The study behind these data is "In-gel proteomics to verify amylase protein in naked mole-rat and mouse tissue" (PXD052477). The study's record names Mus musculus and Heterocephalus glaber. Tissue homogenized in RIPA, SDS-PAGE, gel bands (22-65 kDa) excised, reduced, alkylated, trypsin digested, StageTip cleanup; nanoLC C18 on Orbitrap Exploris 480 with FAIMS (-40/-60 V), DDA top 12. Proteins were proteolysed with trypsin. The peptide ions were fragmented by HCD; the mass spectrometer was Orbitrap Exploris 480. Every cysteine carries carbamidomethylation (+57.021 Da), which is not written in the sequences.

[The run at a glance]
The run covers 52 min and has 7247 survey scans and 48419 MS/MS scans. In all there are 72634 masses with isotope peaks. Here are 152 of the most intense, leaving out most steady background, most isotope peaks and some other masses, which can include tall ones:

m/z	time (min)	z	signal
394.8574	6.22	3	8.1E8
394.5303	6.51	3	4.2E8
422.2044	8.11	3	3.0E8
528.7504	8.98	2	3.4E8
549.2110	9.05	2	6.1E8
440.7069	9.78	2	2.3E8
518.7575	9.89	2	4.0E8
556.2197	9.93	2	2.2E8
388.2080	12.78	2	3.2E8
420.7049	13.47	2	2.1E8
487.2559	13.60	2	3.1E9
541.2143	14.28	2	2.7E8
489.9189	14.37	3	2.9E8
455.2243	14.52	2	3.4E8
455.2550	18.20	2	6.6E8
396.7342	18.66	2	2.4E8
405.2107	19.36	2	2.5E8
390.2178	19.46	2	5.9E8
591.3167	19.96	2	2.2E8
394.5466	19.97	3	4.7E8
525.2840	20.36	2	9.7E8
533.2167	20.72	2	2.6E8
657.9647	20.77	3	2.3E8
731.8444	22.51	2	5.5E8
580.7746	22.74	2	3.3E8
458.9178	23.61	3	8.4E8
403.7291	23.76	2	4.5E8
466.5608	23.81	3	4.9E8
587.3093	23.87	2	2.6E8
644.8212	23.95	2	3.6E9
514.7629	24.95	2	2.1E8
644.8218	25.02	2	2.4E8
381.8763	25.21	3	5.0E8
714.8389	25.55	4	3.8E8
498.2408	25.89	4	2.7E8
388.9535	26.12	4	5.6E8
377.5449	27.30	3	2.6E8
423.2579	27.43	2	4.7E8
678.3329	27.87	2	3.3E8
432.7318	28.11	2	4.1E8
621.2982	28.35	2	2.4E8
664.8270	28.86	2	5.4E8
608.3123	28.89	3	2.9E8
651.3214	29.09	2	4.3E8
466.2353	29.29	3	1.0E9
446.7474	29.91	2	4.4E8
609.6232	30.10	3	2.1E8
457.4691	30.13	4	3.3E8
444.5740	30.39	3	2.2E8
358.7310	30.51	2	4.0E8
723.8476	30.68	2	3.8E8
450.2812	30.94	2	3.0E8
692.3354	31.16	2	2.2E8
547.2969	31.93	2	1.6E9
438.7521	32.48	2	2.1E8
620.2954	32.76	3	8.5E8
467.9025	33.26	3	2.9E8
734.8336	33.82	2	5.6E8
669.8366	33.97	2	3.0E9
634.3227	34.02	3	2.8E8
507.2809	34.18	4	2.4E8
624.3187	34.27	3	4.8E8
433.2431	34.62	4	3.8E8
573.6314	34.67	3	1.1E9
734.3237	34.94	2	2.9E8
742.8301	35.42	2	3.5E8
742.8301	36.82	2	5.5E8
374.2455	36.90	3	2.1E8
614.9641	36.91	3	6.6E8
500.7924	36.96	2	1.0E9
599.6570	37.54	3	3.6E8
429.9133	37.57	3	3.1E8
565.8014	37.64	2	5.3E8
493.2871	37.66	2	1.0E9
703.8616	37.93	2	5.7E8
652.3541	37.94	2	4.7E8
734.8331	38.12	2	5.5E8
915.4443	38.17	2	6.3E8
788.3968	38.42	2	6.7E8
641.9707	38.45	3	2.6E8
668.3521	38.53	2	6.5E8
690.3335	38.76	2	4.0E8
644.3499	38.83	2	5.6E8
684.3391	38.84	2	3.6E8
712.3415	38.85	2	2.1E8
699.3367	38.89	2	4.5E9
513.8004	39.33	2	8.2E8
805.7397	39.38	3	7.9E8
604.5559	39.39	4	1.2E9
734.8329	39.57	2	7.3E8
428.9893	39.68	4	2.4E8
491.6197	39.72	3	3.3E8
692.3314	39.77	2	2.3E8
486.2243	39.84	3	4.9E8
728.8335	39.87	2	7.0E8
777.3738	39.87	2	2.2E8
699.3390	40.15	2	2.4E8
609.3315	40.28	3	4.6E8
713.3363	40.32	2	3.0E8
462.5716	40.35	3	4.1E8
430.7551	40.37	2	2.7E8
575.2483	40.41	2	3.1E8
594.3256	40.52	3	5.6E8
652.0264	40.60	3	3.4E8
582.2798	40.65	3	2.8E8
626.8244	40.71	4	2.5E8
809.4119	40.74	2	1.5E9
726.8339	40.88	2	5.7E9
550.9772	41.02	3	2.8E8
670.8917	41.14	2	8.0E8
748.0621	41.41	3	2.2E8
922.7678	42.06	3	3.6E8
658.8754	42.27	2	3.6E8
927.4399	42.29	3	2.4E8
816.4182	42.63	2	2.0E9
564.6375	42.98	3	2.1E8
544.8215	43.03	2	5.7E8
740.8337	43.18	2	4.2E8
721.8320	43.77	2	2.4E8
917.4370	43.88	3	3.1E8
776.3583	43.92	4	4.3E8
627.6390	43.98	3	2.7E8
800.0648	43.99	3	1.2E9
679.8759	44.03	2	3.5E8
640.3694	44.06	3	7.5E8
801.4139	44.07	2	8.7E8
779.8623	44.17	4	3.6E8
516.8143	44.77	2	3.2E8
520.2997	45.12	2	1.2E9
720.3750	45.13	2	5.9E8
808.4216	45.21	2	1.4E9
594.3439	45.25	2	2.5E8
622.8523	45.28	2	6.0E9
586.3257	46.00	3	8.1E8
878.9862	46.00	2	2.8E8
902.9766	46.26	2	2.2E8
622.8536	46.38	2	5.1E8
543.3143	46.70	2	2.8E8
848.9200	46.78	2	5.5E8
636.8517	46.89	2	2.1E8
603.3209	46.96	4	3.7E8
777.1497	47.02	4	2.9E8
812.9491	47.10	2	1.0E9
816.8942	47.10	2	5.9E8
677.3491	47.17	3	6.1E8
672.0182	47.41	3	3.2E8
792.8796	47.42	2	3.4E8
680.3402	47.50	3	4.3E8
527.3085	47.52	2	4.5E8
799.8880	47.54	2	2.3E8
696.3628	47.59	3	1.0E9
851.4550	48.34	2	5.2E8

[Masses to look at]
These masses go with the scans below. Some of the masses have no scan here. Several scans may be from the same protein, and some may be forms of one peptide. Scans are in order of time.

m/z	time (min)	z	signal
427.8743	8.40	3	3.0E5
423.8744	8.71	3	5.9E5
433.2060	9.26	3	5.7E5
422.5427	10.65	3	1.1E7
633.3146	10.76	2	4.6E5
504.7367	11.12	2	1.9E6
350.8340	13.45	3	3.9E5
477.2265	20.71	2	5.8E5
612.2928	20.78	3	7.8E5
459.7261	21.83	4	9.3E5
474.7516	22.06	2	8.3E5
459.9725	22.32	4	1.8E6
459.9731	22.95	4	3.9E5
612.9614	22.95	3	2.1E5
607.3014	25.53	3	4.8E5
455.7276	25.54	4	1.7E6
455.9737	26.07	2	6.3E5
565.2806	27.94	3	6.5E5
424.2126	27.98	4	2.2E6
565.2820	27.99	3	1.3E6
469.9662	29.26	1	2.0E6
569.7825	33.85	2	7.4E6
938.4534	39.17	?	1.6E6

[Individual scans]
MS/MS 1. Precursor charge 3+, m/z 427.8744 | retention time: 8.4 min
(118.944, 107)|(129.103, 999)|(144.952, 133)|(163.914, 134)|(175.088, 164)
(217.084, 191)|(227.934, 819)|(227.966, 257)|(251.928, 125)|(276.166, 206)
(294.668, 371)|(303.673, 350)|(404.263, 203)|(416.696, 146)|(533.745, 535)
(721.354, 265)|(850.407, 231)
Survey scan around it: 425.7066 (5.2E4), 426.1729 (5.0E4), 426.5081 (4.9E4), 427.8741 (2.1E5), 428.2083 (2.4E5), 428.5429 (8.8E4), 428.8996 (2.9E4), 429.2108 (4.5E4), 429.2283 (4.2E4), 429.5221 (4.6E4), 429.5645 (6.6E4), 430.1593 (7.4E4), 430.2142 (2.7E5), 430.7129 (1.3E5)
Proposed peptide: SKSEEDW(ox)KTR
Estimated probability: 0.90
Other contenders: none close
Ions assigned:
* 217.084 = internal SE
* 276.166 = y2
* 294.668 = y4-H2O^2
* 303.673 = y4^2
* 404.263 = y3
* 416.696 = y6-H2O^2
* 533.745 = y8^2
* 721.354 = y5
* 850.407 = y6

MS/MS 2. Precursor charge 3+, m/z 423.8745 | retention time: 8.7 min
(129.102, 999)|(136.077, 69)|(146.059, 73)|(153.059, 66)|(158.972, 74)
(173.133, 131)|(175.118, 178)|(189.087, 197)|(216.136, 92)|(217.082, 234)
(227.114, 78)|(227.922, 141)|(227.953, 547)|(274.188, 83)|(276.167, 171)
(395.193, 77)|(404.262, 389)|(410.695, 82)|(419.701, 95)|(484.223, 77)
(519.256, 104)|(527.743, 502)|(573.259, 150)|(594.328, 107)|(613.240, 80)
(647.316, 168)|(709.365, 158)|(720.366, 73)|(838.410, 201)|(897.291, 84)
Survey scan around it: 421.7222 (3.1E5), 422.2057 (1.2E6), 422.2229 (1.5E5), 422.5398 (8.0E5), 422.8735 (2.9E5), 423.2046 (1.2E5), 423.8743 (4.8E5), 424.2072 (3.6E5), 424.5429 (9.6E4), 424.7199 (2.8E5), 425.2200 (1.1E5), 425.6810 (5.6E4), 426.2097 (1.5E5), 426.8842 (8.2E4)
Relative to scan 1, the neutral mass is about 12.00 Da lighter. Recurring here: that scan's y2 and y3. Moved by the same mass, divided by the ion's charge: scan 1's y5 to 709.365, y6 to 838.410, y8^2 to 527.743.
Proposed peptide: SKSEEDW(kyn)KTR
Estimated probability: 0.90
Other contenders: none close
Ions assigned:
* 175.118 = y1
* 216.136 = b2
* 276.167 = y2
* 404.262 = y3
* 410.695 = y6-H2O^2
* 419.701 = y6^2
* 484.223 = y7^2
* 527.743 = y8^2
* 594.328 = y4
* 709.365 = y5
* 838.410 = y6

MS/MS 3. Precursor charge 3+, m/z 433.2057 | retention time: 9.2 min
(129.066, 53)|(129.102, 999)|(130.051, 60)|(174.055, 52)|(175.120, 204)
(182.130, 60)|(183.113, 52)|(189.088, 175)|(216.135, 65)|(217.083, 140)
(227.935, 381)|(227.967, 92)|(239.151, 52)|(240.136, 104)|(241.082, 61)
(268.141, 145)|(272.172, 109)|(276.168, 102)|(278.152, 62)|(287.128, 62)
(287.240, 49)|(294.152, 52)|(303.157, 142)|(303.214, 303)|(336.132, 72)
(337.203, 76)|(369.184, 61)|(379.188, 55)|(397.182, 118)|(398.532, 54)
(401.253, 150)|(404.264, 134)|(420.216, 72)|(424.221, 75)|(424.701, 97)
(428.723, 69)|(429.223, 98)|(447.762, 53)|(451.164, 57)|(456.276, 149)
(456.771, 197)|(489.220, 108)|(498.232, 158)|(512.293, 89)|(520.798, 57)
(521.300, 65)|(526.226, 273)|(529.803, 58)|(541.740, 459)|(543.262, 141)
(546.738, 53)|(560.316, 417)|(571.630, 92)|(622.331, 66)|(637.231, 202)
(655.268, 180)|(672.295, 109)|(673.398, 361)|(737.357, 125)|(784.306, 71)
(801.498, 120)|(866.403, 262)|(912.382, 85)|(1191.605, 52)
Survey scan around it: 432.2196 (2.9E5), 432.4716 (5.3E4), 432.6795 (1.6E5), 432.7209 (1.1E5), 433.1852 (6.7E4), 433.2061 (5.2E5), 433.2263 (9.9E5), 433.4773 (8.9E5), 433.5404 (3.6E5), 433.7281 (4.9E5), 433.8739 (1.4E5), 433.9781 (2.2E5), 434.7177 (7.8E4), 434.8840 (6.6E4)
Compared with scan 1, the neutral mass is about 15.99 Da heavier. Shared peaks include that scan's y2 and y3. Shifted by that mass, divided by the ion's charge: scan 1's y5 to 737.357, y6 to 866.403, y8^2 to 541.740.
Proposed peptide: SKSEEDW(diox)KTR
Estimated probability: 0.90
Other contenders: none close
Ions assigned:
* 175.120 = y1
* 216.135 = b2
* 276.168 = y2
* 303.157 = y4-NH3^2
* 369.184 = y5^2
* 404.264 = y3
* 424.701 = y6-H2O^2
* 489.220 = y7-H2O^2
* 498.232 = y7^2
* 541.740 = y8^2
* 622.331 = y4
* 737.357 = y5
* 866.403 = y6

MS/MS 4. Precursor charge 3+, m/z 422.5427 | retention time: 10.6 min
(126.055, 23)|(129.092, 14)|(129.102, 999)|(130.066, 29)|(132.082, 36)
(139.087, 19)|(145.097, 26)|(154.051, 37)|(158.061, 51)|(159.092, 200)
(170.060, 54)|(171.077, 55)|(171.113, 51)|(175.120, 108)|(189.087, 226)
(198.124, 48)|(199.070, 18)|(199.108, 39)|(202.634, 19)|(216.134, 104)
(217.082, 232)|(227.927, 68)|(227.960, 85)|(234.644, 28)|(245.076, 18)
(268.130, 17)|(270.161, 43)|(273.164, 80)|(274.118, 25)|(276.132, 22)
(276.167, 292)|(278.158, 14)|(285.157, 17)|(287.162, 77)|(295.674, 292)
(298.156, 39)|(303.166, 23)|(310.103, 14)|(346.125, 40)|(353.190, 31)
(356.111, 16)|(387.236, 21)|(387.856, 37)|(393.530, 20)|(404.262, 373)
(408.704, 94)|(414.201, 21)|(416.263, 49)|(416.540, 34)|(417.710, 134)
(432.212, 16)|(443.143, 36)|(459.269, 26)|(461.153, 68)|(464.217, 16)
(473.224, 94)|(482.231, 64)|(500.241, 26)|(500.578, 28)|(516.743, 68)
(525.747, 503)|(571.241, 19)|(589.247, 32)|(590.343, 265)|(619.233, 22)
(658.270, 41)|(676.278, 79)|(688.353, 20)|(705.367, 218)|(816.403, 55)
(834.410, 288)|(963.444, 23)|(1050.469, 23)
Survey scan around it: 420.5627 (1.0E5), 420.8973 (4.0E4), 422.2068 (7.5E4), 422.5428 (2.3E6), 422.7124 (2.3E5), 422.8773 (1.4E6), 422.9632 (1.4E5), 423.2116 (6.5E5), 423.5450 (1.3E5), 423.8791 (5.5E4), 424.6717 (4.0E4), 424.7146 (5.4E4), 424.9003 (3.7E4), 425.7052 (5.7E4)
Compared with scan 2, the neutral mass is about 4.00 Da lighter. Recurring here: that scan's b2, y1, y2 and y3. Shifted by that mass, divided by the ion's charge: that scan's y4 to 590.343, y5 to 705.367, y6 to 834.410, y6^2 to 417.710, y7^2 to 482.231.
Proposed peptide: SKSEEDWKTR
Estimated probability: 0.99
Other contenders: none close
Ions assigned:
* 159.092 = immonium W
* 175.120 = y1
* 189.087 = internal SE-CO
* 198.124 = b2-H2O
* 199.070 = internal SE-H2O
* 199.108 = b2-NH3
* 202.634 = y3^2
* 216.134 = b2
* 217.082 = internal SE
* 245.076 = internal ED
* 276.167 = y2
* 285.157 = b3-H2O
* 287.162 = y4-NH3^2
* 295.674 = y4^2
* 303.166 = b3
* 346.125 = internal SEE
* 353.190 = y5^2
* 387.236 = y3-NH3
* 393.530 = y9^3
* 404.262 = y3
* 408.704 = y6-H2O^2
* 414.201 = b4-H2O
* 416.540 = parent-H2O^3
* 417.710 = y6^2
* 432.212 = b4
* 461.153 = internal SEED
* 473.224 = y7-H2O^2
* 482.231 = y7^2
* 516.743 = y8-H2O^2
* 525.747 = y8^2
* 590.343 = y4
* 658.270 = b6-H2O
* 676.278 = b6
* 705.367 = y5
* 816.403 = y6-H2O
* 834.410 = y6
* 963.444 = y7

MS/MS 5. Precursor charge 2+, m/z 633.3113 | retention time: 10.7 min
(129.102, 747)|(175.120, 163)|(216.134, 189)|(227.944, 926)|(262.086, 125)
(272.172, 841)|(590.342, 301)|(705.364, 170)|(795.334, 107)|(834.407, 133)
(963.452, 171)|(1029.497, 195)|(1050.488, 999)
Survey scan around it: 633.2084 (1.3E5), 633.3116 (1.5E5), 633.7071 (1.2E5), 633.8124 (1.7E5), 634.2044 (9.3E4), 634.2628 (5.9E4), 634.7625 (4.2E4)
The same neutral mass as scan 4, in a different charge state and at about the same time. Recurring here: that scan's b2, y1, y4, y5, y6 and y7.
Proposed peptide: SKSEEDWKTR
Estimated probability: 0.99
Other contenders: none close
Ions assigned:
* 175.120 = y1
* 216.134 = b2
* 590.342 = y4
* 705.364 = y5
* 834.407 = y6
* 963.452 = y7
* 1050.488 = y8

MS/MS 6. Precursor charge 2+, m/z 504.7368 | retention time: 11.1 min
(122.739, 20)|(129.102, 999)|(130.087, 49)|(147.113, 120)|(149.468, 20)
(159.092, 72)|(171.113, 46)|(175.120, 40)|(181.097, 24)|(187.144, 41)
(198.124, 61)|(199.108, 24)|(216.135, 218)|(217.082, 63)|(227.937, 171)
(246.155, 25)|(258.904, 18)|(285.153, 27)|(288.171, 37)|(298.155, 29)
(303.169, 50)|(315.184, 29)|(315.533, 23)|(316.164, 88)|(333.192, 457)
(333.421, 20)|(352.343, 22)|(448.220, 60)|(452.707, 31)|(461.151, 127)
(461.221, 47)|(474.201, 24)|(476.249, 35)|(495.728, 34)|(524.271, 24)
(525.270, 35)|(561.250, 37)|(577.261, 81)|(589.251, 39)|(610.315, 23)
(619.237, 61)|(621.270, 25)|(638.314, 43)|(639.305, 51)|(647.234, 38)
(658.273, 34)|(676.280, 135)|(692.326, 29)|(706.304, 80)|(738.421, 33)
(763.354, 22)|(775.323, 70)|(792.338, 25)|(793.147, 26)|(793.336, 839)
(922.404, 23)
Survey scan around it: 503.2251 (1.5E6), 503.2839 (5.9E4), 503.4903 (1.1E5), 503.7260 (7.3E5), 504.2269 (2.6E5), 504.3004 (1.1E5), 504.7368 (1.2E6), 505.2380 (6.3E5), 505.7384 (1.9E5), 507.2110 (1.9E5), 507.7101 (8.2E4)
Relative to scan 4, the neutral mass is about 257.15 Da lighter. Recurring here: that scan's b2, b3 and b6. Shifted by that mass: scan 4's y3 to 147.113 (y1 here), y4 to 333.192 (y2 here), y5 to 448.220 (y3 here), y6 to 577.261 (y4 here), y7 to 706.304 (y5 here).
Proposed peptide: SKSEEDWK
Estimated probability: 0.99
Other contenders: none close
Ions assigned:
* 129.102 = y1-H2O
* 130.087 = y1-NH3
* 147.113 = y1
* 159.092 = immonium W
* 198.124 = b2-H2O
* 199.108 = b2-NH3
* 216.135 = b2
* 217.082 = internal SE
* 285.153 = b3-H2O
* 303.169 = b3
* 315.184 = y2-H2O
* 316.164 = y2-NH3
* 333.192 = y2
* 448.220 = y3
* 452.707 = y7-NH3^2
* 461.151 = internal SEED
* 461.221 = y7^2
* 495.728 = parent-H2O^2
* 561.250 = b5
* 577.261 = y4
* 658.273 = b6-H2O
* 676.280 = b6
* 706.304 = y5
* 775.323 = y6-H2O
* 793.336 = y6

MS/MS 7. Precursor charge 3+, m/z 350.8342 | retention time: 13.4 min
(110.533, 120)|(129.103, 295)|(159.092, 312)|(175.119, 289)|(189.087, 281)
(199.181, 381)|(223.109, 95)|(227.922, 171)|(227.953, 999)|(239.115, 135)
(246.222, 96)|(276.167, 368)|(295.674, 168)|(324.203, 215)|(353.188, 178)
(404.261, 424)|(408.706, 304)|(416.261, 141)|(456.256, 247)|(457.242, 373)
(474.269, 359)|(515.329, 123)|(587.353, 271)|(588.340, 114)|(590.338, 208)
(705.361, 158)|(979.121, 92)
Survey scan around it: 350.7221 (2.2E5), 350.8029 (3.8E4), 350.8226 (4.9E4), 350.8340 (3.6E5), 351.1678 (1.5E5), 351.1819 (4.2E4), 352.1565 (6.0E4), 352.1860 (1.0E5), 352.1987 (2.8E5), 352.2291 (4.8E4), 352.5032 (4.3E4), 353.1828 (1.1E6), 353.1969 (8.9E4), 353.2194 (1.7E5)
Against scan 4, this peptide measures about 215.13 Da lighter. Shared peaks include scan 4's y1, y2, y3, y4, y4^2, y5 and y5^2.
Proposed peptide: SEEDWKTR
Estimated probability: 0.99
Other contenders: none close
Ions assigned:
* 159.092 = immonium W
* 175.119 = y1
* 189.087 = a2
* 276.167 = y2
* 295.674 = y4^2
* 353.188 = y5^2
* 404.261 = y3
* 408.706 = y6-H2O^2
* 590.338 = y4
* 705.361 = y5

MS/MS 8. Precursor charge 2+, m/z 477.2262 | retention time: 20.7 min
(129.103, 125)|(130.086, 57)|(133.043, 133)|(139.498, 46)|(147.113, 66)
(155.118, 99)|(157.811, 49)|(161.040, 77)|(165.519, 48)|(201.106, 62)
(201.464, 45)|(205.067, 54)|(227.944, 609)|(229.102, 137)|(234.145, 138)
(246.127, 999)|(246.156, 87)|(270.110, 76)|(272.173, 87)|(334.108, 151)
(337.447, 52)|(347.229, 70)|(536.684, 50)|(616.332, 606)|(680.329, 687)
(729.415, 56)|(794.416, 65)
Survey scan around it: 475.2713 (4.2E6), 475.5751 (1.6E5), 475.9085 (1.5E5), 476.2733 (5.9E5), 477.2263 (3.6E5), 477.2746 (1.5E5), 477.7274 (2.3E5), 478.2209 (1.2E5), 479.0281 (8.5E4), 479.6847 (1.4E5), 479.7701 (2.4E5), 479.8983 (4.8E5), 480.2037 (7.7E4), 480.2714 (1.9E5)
Proposed peptide: CIGM(ox)ELSK
Estimated probability: 0.98
Other contenders: none close
Ions assigned:
* 129.103 = y1-H2O
* 130.086 = y1-NH3
* 133.043 = a1
* 147.113 = y1
* 234.145 = y2
* 246.127 = a2
* 334.108 = internal GM(ox)E
* 347.229 = y3
* 616.332 = y6-CH4SO
* 680.329 = y6
* 729.415 = y7-CH4SO

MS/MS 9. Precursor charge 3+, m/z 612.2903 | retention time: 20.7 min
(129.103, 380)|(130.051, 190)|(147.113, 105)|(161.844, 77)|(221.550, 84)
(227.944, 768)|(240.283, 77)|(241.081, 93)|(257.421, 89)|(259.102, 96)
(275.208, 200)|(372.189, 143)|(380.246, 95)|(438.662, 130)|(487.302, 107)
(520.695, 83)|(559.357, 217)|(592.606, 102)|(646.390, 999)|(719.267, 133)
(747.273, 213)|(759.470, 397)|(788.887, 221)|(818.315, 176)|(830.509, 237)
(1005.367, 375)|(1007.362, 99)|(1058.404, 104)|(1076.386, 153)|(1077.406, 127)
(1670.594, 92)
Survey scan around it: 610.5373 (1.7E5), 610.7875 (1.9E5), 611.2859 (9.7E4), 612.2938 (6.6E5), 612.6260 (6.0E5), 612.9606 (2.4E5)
Proposed peptide: (ac)-SEGKDCGGGDALSNGIKK
Estimated probability: 0.99
Other contenders: none close
Ions assigned:
* 129.103 = y1-H2O
* 130.051 = b1
* 147.113 = y1
* 241.081 = b2-H2O
* 259.102 = internal SNG
* 275.208 = y2
* 372.189 = internal LSNG
* 380.246 = y7^2
* 559.357 = y5
* 646.390 = y6
* 719.267 = b6
* 759.470 = y7
* 788.887 = y16^2
* 830.509 = y8
* 1005.367 = b10
* 1058.404 = b11-H2O
* 1076.386 = b11

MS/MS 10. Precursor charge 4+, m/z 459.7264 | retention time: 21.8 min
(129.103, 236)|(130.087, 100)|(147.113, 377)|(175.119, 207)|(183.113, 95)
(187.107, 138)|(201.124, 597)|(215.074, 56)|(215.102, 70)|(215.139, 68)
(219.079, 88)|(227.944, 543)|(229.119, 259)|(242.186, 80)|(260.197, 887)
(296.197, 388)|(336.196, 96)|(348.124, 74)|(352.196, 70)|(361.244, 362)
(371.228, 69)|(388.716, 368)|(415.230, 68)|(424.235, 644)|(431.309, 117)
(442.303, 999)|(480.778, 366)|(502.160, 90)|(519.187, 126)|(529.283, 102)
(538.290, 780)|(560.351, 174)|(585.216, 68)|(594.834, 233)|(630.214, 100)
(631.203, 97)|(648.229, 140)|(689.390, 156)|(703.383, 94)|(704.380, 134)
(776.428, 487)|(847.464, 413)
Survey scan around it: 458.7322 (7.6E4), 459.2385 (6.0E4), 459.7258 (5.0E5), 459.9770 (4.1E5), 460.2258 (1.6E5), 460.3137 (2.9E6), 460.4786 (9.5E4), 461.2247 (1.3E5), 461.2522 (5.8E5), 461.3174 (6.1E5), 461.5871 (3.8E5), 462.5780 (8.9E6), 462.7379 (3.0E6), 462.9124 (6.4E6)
Proposed peptide: AM(ox)ENGEIDLASEEKKR
Estimated probability: 0.99
Other contenders: none close
Ions assigned:
* 175.119 = y1
* 201.124 = internal ID-CO
* 219.079 = b2
* 229.119 = internal ID
* 336.196 = y5-H2O^2
* 348.124 = b3
* 388.716 = y6^2
* 415.230 = y7-H2O^2
* 424.235 = y7^2
* 431.309 = y3
* 480.778 = y8^2
* 502.160 = b5-NH3
* 519.187 = b5
* 529.283 = y9-H2O^2
* 538.290 = y9^2
* 560.351 = y4
* 594.834 = y10^2
* 630.214 = b6-H2O
* 631.203 = b6-NH3
* 648.229 = b6
* 689.390 = y5
* 776.428 = y6
* 847.464 = y7

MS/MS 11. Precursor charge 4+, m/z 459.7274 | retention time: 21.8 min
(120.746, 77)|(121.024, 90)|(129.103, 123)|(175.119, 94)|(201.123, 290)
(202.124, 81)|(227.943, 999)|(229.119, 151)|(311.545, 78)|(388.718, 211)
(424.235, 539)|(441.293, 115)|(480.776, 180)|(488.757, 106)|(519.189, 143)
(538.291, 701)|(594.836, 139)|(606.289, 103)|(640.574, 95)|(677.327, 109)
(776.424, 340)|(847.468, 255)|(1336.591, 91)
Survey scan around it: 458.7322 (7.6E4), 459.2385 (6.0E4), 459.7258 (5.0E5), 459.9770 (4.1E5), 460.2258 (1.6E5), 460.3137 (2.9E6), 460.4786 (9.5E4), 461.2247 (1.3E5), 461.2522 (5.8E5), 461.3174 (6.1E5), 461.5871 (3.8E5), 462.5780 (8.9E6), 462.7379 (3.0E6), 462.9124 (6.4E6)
The same precursor as scan 10 and at about the same time. Recurring here: scan 10's y1, y6, y6^2, y7, y7^2, y8^2, y9^2 and y10^2.
Proposed peptide: AM(ox)ENGEIDLASEEKKR
Estimated probability: 0.90
Other contenders: none close
Ions assigned:
* 175.119 = y1
* 201.123 = internal ID-CO
* 202.124 = internal ID-CO 13C
* 229.119 = internal ID
* 388.718 = y6^2
* 424.235 = y7^2
* 480.776 = y8^2
* 519.189 = b5
* 538.291 = y9^2
* 594.836 = y10^2
* 776.424 = y6
* 847.468 = y7

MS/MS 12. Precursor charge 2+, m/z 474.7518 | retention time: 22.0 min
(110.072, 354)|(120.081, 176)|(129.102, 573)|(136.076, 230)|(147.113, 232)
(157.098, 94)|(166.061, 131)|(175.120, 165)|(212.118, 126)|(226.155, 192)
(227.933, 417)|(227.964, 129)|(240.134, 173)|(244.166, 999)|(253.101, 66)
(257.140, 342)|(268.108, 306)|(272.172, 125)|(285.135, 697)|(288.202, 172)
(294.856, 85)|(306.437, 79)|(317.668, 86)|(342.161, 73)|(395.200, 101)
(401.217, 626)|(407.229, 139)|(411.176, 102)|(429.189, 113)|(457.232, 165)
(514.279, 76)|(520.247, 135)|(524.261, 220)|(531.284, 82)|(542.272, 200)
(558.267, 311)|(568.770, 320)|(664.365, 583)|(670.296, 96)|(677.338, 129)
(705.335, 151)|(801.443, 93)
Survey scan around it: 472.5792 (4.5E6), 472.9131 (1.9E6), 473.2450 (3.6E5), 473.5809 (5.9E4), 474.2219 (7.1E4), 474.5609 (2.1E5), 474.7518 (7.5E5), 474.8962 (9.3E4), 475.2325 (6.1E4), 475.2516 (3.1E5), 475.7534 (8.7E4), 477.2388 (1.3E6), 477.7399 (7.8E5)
Proposed peptide: FHGSIYPK
Estimated probability: 0.99
Other contenders: none close
Ions assigned:
* 110.072 = immonium H
* 120.081 = immonium F
* 129.102 = y1-H2O
* 136.076 = immonium Y
* 147.113 = y1
* 226.155 = y2-H2O
* 244.166 = y2
* 257.140 = a2
* 285.135 = b2
* 401.217 = y7^2
* 407.229 = y3
* 411.176 = b4-H2O
* 429.189 = b4
* 514.279 = a5
* 524.261 = b5-H2O
* 542.272 = b5
* 664.365 = y6
* 677.338 = a6
* 705.335 = b6

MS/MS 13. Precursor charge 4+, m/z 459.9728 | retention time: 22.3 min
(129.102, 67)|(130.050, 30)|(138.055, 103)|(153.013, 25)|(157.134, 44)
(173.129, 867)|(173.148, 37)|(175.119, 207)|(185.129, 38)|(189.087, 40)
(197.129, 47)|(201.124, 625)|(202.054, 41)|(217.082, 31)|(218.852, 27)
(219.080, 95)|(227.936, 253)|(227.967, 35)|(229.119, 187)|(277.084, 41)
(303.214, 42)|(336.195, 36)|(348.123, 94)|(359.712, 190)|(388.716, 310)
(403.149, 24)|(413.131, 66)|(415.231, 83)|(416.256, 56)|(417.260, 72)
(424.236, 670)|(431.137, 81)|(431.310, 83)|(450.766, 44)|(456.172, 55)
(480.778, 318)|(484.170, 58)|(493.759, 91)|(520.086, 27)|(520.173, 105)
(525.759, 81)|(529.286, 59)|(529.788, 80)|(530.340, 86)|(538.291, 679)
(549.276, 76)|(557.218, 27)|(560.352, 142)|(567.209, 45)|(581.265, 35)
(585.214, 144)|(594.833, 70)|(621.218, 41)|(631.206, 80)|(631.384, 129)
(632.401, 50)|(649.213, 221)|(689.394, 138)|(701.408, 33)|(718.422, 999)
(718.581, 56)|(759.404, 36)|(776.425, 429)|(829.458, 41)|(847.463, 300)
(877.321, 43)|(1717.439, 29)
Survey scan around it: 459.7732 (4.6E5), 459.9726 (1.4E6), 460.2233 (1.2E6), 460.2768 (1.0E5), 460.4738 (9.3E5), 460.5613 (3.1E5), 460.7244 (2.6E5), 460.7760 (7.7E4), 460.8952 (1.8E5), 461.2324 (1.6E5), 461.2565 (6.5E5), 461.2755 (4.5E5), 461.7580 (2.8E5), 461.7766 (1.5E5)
Relative to scan 11, the neutral mass is about 0.98 Da heavier. Shared peaks include scan 11's y1, y6, y6^2, y7, y7^2, y8^2, y9^2 and y10^2. Shifted by that mass: that scan's b5 to 520.173.
Proposed peptide: AM(ox)EN(deam)GEIDLASEEKKR
Estimated probability: 0.95
Other contenders: none close
Ions assigned:
* 157.134 = internal LA-CO
* 175.119 = y1
* 185.129 = internal LA
* 189.087 = internal SE-CO
* 201.124 = internal ID-CO
* 217.082 = internal SE
* 219.080 = b2
* 229.119 = internal ID
* 277.084 = internal M(ox)E
* 303.214 = y2
* 336.195 = y5-H2O^2
* 348.123 = b3
* 388.716 = y6^2
* 415.231 = y7-H2O^2
* 424.236 = y7^2
* 431.310 = y3
* 456.172 = b5-CH4SO
* 480.778 = y8^2
* 520.173 = b5
* 529.286 = y9-H2O^2
* 538.291 = y9^2
* 560.352 = y4
* 585.214 = b6-CH4SO
* 594.833 = y10^2
* 621.218 = a6
* 631.206 = b6-H2O
* 649.213 = b6
* 689.394 = y5
* 759.404 = y6-NH3
* 776.425 = y6
* 829.458 = y7-H2O
* 847.463 = y7
* 877.321 = b8

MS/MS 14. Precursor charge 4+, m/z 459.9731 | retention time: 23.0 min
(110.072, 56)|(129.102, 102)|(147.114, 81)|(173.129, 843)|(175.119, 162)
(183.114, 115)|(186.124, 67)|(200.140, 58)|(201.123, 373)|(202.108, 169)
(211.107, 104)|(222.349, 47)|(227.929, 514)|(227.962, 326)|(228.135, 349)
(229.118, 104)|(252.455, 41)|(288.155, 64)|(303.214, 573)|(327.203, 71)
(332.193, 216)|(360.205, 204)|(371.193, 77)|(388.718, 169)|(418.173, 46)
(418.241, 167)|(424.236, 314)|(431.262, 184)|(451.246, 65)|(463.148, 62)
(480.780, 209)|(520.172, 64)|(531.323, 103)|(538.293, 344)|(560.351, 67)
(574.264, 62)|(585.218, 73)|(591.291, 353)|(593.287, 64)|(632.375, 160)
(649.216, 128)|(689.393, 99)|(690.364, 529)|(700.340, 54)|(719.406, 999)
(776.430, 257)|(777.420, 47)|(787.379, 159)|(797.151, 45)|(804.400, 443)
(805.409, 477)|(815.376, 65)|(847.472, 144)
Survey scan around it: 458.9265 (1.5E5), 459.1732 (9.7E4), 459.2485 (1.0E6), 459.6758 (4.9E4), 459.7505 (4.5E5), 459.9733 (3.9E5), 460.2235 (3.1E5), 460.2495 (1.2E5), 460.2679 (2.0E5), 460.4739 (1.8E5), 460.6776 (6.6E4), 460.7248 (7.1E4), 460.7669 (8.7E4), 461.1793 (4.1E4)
The same precursor as scan 13. Recurring here: that scan's y4, y5, y6, y6^2, y7, y7^2, y8^2 and y9^2.
Proposed peptide: AM(ox)EN(deam)GEIDLASEEKKR
Estimated probability: 0.95
Other contenders: none close
Ions assigned:
* 175.119 = y1
* 303.214 = y2
* 388.718 = y6^2
* 424.236 = y7^2
* 463.148 = b4
* 480.780 = y8^2
* 520.172 = b5
* 538.293 = y9^2
* 560.351 = y4
* 585.218 = b6-CH4SO
* 649.216 = b6
* 689.393 = y5
* 776.430 = y6
* 847.472 = y7

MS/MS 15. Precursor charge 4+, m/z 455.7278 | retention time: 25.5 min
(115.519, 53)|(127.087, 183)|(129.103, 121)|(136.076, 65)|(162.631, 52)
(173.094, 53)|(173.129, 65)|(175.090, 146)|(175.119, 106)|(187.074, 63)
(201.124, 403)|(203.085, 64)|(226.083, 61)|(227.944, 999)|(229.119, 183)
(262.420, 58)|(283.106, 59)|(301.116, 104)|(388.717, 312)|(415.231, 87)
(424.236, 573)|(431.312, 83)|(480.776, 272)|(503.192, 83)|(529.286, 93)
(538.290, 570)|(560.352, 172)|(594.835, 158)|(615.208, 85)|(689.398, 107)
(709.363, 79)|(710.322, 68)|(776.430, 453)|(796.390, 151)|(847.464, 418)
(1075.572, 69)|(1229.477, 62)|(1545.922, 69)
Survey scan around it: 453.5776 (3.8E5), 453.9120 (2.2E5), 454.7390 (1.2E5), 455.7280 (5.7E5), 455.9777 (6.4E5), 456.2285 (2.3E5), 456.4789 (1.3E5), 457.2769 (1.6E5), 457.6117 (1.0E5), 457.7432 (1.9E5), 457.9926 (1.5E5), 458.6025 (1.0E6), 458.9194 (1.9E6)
Against scan 10, the neutral mass is about 15.99 Da lighter. Shared peaks include scan 10's y5, y6, y6^2, y7, y7^2, y8^2, y9^2 and y10^2. Shifted by that mass: that scan's b2 to 203.085, b5 to 503.192.
Proposed peptide: AMENGEIDLASEEKKR
Estimated probability: 0.99
Other contenders: none close
Ions assigned:
* 175.090 = a2
* 175.119 = y1
* 201.124 = internal ID-CO
* 203.085 = b2
* 229.119 = internal ID
* 283.106 = internal ENG-H2O
* 301.116 = internal ENG
* 388.717 = y6^2
* 415.231 = y7-H2O^2
* 424.236 = y7^2
* 431.312 = y3
* 480.776 = y8^2
* 503.192 = b5
* 529.286 = y9-H2O^2
* 538.290 = y9^2
* 560.352 = y4
* 594.835 = y10^2
* 615.208 = b6-NH3
* 689.398 = y5
* 776.430 = y6
* 847.464 = y7
* 1075.572 = y9

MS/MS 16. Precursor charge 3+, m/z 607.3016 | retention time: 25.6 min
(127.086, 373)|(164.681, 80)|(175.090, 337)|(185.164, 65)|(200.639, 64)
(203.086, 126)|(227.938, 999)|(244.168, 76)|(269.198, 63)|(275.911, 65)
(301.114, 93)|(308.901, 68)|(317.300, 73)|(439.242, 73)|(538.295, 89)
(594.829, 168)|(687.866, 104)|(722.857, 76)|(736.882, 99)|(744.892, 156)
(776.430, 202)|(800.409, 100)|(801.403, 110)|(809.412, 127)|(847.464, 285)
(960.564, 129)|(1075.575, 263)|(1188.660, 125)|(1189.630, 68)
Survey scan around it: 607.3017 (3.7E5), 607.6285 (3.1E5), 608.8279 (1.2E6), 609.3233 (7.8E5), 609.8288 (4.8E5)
The same neutral mass as scan 15, at another charge and at about the same time. Recurring here: that scan's b2, y6, y7, y9, y9^2 and y10^2.
Proposed peptide: AMENGEIDLASEEKKR
Estimated probability: 0.99
Other contenders: none close
Ions assigned:
* 175.090 = a2
* 203.086 = b2
* 301.114 = internal ENG
* 538.295 = y9^2
* 594.829 = y10^2
* 687.866 = y12^2
* 744.892 = y13^2
* 776.430 = y6
* 800.409 = y14-H2O^2
* 809.412 = y14^2
* 847.464 = y7
* 1075.575 = y9
* 1188.660 = y10

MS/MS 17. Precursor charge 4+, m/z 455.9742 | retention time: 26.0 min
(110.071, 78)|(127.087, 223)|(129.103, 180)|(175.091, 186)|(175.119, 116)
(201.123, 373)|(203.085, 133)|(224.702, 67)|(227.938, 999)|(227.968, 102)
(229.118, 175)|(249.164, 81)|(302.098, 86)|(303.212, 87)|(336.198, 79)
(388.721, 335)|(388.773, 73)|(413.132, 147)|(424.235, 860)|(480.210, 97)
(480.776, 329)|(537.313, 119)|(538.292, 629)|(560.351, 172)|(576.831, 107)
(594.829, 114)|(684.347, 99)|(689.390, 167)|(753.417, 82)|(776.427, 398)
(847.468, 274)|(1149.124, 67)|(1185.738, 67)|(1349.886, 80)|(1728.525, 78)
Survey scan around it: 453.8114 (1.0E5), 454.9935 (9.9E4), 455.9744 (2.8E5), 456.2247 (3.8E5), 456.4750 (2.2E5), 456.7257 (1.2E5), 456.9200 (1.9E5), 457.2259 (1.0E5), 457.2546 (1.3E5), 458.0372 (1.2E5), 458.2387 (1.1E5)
Compared with scan 16, the neutral mass is about 0.98 Da heavier. Recurring here: scan 16's b2, y6, y7, y9^2 and y10^2.
Proposed peptide: AMEN(deam)GEIDLASEEKKR
Estimated probability: 0.90
Other contenders: none close
Ions assigned:
* 175.091 = a2
* 175.119 = y1
* 201.123 = internal ID-CO
* 203.085 = b2
* 229.118 = internal ID
* 302.098 = internal EN(deam)G
* 303.212 = y2
* 336.198 = y5-H2O^2
* 388.721 = y6^2
* 424.235 = y7^2
* 480.776 = y8^2
* 538.292 = y9^2
* 560.351 = y4
* 594.829 = y10^2
* 689.390 = y5
* 776.427 = y6
* 847.468 = y7

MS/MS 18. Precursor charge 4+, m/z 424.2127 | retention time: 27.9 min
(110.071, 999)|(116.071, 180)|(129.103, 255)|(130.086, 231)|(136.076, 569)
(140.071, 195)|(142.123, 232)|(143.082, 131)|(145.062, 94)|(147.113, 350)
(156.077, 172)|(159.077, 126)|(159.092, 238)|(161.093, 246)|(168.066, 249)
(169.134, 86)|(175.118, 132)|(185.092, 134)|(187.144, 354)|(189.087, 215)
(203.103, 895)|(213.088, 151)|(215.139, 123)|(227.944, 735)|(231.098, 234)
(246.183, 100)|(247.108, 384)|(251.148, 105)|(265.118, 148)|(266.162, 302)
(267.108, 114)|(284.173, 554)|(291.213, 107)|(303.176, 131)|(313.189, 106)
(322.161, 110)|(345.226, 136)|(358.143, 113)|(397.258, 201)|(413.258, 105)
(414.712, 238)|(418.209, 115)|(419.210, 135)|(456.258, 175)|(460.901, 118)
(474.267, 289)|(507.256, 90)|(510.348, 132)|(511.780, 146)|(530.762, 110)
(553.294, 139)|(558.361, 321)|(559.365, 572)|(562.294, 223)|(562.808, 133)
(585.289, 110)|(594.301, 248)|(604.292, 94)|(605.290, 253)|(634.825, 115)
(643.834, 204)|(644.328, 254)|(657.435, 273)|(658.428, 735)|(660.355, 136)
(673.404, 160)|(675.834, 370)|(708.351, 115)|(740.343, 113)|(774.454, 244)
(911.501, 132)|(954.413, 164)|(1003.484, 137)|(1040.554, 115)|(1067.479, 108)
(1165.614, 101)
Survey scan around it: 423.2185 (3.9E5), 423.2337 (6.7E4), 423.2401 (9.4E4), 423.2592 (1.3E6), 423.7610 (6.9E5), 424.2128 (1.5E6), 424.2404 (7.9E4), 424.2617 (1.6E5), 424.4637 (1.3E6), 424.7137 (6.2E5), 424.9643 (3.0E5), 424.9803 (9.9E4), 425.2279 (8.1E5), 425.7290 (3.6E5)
Proposed peptide: LTEYM(ox)EHTYLIHK
Estimated probability: 0.99
Other contenders: none close
Ions assigned:
* 110.071 = immonium H
* 129.103 = y1-H2O
* 130.086 = y1-NH3
* 136.076 = immonium Y
* 147.113 = y1
* 187.144 = a2
* 215.139 = b2
* 266.162 = y2-H2O
* 284.173 = y2
* 397.258 = y3
* 456.258 = y7^2
* 510.348 = y4
* 511.780 = y8-H2O^2
* 585.289 = y9-H2O^2
* 594.301 = y9^2
* 643.834 = y10-CH4SO^2
* 673.404 = y5
* 675.834 = y10^2
* 708.351 = y11-CH4SO^2
* 740.343 = y11^2
* 774.454 = y6
* 911.501 = y7
* 1040.554 = y8

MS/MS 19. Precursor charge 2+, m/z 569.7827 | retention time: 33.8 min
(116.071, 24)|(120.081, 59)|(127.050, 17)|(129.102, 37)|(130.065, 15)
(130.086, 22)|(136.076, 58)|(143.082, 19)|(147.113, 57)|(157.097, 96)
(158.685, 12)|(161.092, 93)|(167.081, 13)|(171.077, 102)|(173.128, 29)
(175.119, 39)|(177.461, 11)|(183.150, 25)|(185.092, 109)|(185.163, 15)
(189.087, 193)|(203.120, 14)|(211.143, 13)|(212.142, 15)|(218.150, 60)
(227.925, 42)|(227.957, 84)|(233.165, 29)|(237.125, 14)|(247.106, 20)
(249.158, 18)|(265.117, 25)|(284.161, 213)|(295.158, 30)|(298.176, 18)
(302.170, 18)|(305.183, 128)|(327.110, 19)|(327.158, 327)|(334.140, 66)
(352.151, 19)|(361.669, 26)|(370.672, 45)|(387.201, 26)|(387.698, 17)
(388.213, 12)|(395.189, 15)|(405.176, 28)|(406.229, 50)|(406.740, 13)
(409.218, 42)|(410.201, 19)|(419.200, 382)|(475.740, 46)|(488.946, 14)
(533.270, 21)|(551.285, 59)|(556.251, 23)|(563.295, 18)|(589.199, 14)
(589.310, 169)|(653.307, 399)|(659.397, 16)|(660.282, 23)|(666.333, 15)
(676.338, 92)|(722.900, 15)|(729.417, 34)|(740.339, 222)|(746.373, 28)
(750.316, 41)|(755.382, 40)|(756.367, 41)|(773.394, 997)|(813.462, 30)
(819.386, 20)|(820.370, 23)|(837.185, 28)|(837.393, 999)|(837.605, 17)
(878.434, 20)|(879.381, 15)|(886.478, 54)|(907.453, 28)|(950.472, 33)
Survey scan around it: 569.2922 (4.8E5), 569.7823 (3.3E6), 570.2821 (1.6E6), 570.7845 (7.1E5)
Proposed peptide: TSLPSPM(ox)FSR
Estimated probability: 0.99
Other contenders: none close
Ions assigned:
* 120.081 = immonium F
* 157.097 = internal PS-CO
* 161.092 = a2
* 167.081 = internal PS-H2O
* 171.077 = b2-H2O
* 175.119 = y1
* 183.150 = internal LP-CO
* 185.092 = internal PS
* 189.087 = b2
* 211.143 = internal LP
* 284.161 = b3-H2O
* 295.158 = y5-CH4SO^2
* 298.176 = internal SLP
* 302.170 = b3
* 327.158 = y5^2
* 361.669 = y6-H2O^2
* 370.672 = y6^2
* 387.201 = y7-CH4SO^2
* 409.218 = y3
* 419.200 = y7^2
* 475.740 = y8^2
* 556.251 = y4
* 589.310 = y5-CH4SO
* 653.307 = y5
* 676.338 = y6-CH4SO
* 740.339 = y6
* 773.394 = y7-CH4SO
* 819.386 = y7-H2O
* 820.370 = y7-NH3
* 837.393 = y7
* 886.478 = y8-CH4SO
* 950.472 = y8

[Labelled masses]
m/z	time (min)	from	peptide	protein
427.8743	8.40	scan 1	SKSEEDW(ox)KTR	Osbpl1a
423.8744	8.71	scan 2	SKSEEDW(kyn)KTR	Osbpl1a
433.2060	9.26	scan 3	SKSEEDW(diox)KTR	Osbpl1a
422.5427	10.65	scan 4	SKSEEDWKTR	Osbpl1a
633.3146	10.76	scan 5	SKSEEDWKTR	Osbpl1a
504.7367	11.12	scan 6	SKSEEDWK	Osbpl1a
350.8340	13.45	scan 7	SEEDWKTR	Osbpl1a
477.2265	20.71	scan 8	CIGM(ox)ELSK	Osbpl1a
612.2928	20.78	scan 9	(ac)-SEGKDCGGGDALSNGIKK	Osbpl1a
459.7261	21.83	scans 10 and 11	AM(ox)ENGEIDLASEEKKR	Osbpl1a
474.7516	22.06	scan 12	FHGSIYPK	Osbpl1a (or a close relative)
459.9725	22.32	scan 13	AM(ox)EN(deam)GEIDLASEEKKR	Osbpl1a
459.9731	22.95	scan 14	AM(ox)EN(deam)GEIDLASEEKKR	Osbpl1a
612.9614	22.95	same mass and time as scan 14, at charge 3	AM(ox)EN(deam)GEIDLASEEKKR	Osbpl1a
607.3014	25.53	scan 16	AMENGEIDLASEEKKR	Osbpl1a
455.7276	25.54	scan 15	AMENGEIDLASEEKKR	Osbpl1a
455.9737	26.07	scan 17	AMEN(deam)GEIDLASEEKKR	Osbpl1a
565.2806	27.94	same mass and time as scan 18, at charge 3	LTEYM(ox)EHTYLIHK	Osbpl1a
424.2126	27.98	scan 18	LTEYM(ox)EHTYLIHK	Osbpl1a
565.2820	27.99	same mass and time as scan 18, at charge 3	LTEYM(ox)EHTYLIHK	Osbpl1a
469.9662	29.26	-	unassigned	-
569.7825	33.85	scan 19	TSLPSPM(ox)FSR	Osbpl1a
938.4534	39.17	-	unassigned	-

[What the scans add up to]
- Scans 1, 2, 3, 4, 5, 6, 7, 8, 9, 10, 11, 12, 13, 14, 15, 16, 17, 18 and 19: 9 peptides of Oxysterol-binding protein-related protein 1 (Osbpl1a, Q91XL9, Mus musculus). These scans cover residues 515-532, 535-544, 556-563, 580-592, 669-676, 880-895 and 908-917 of its 950 residues. 1 of the peptides could also come from a close relative.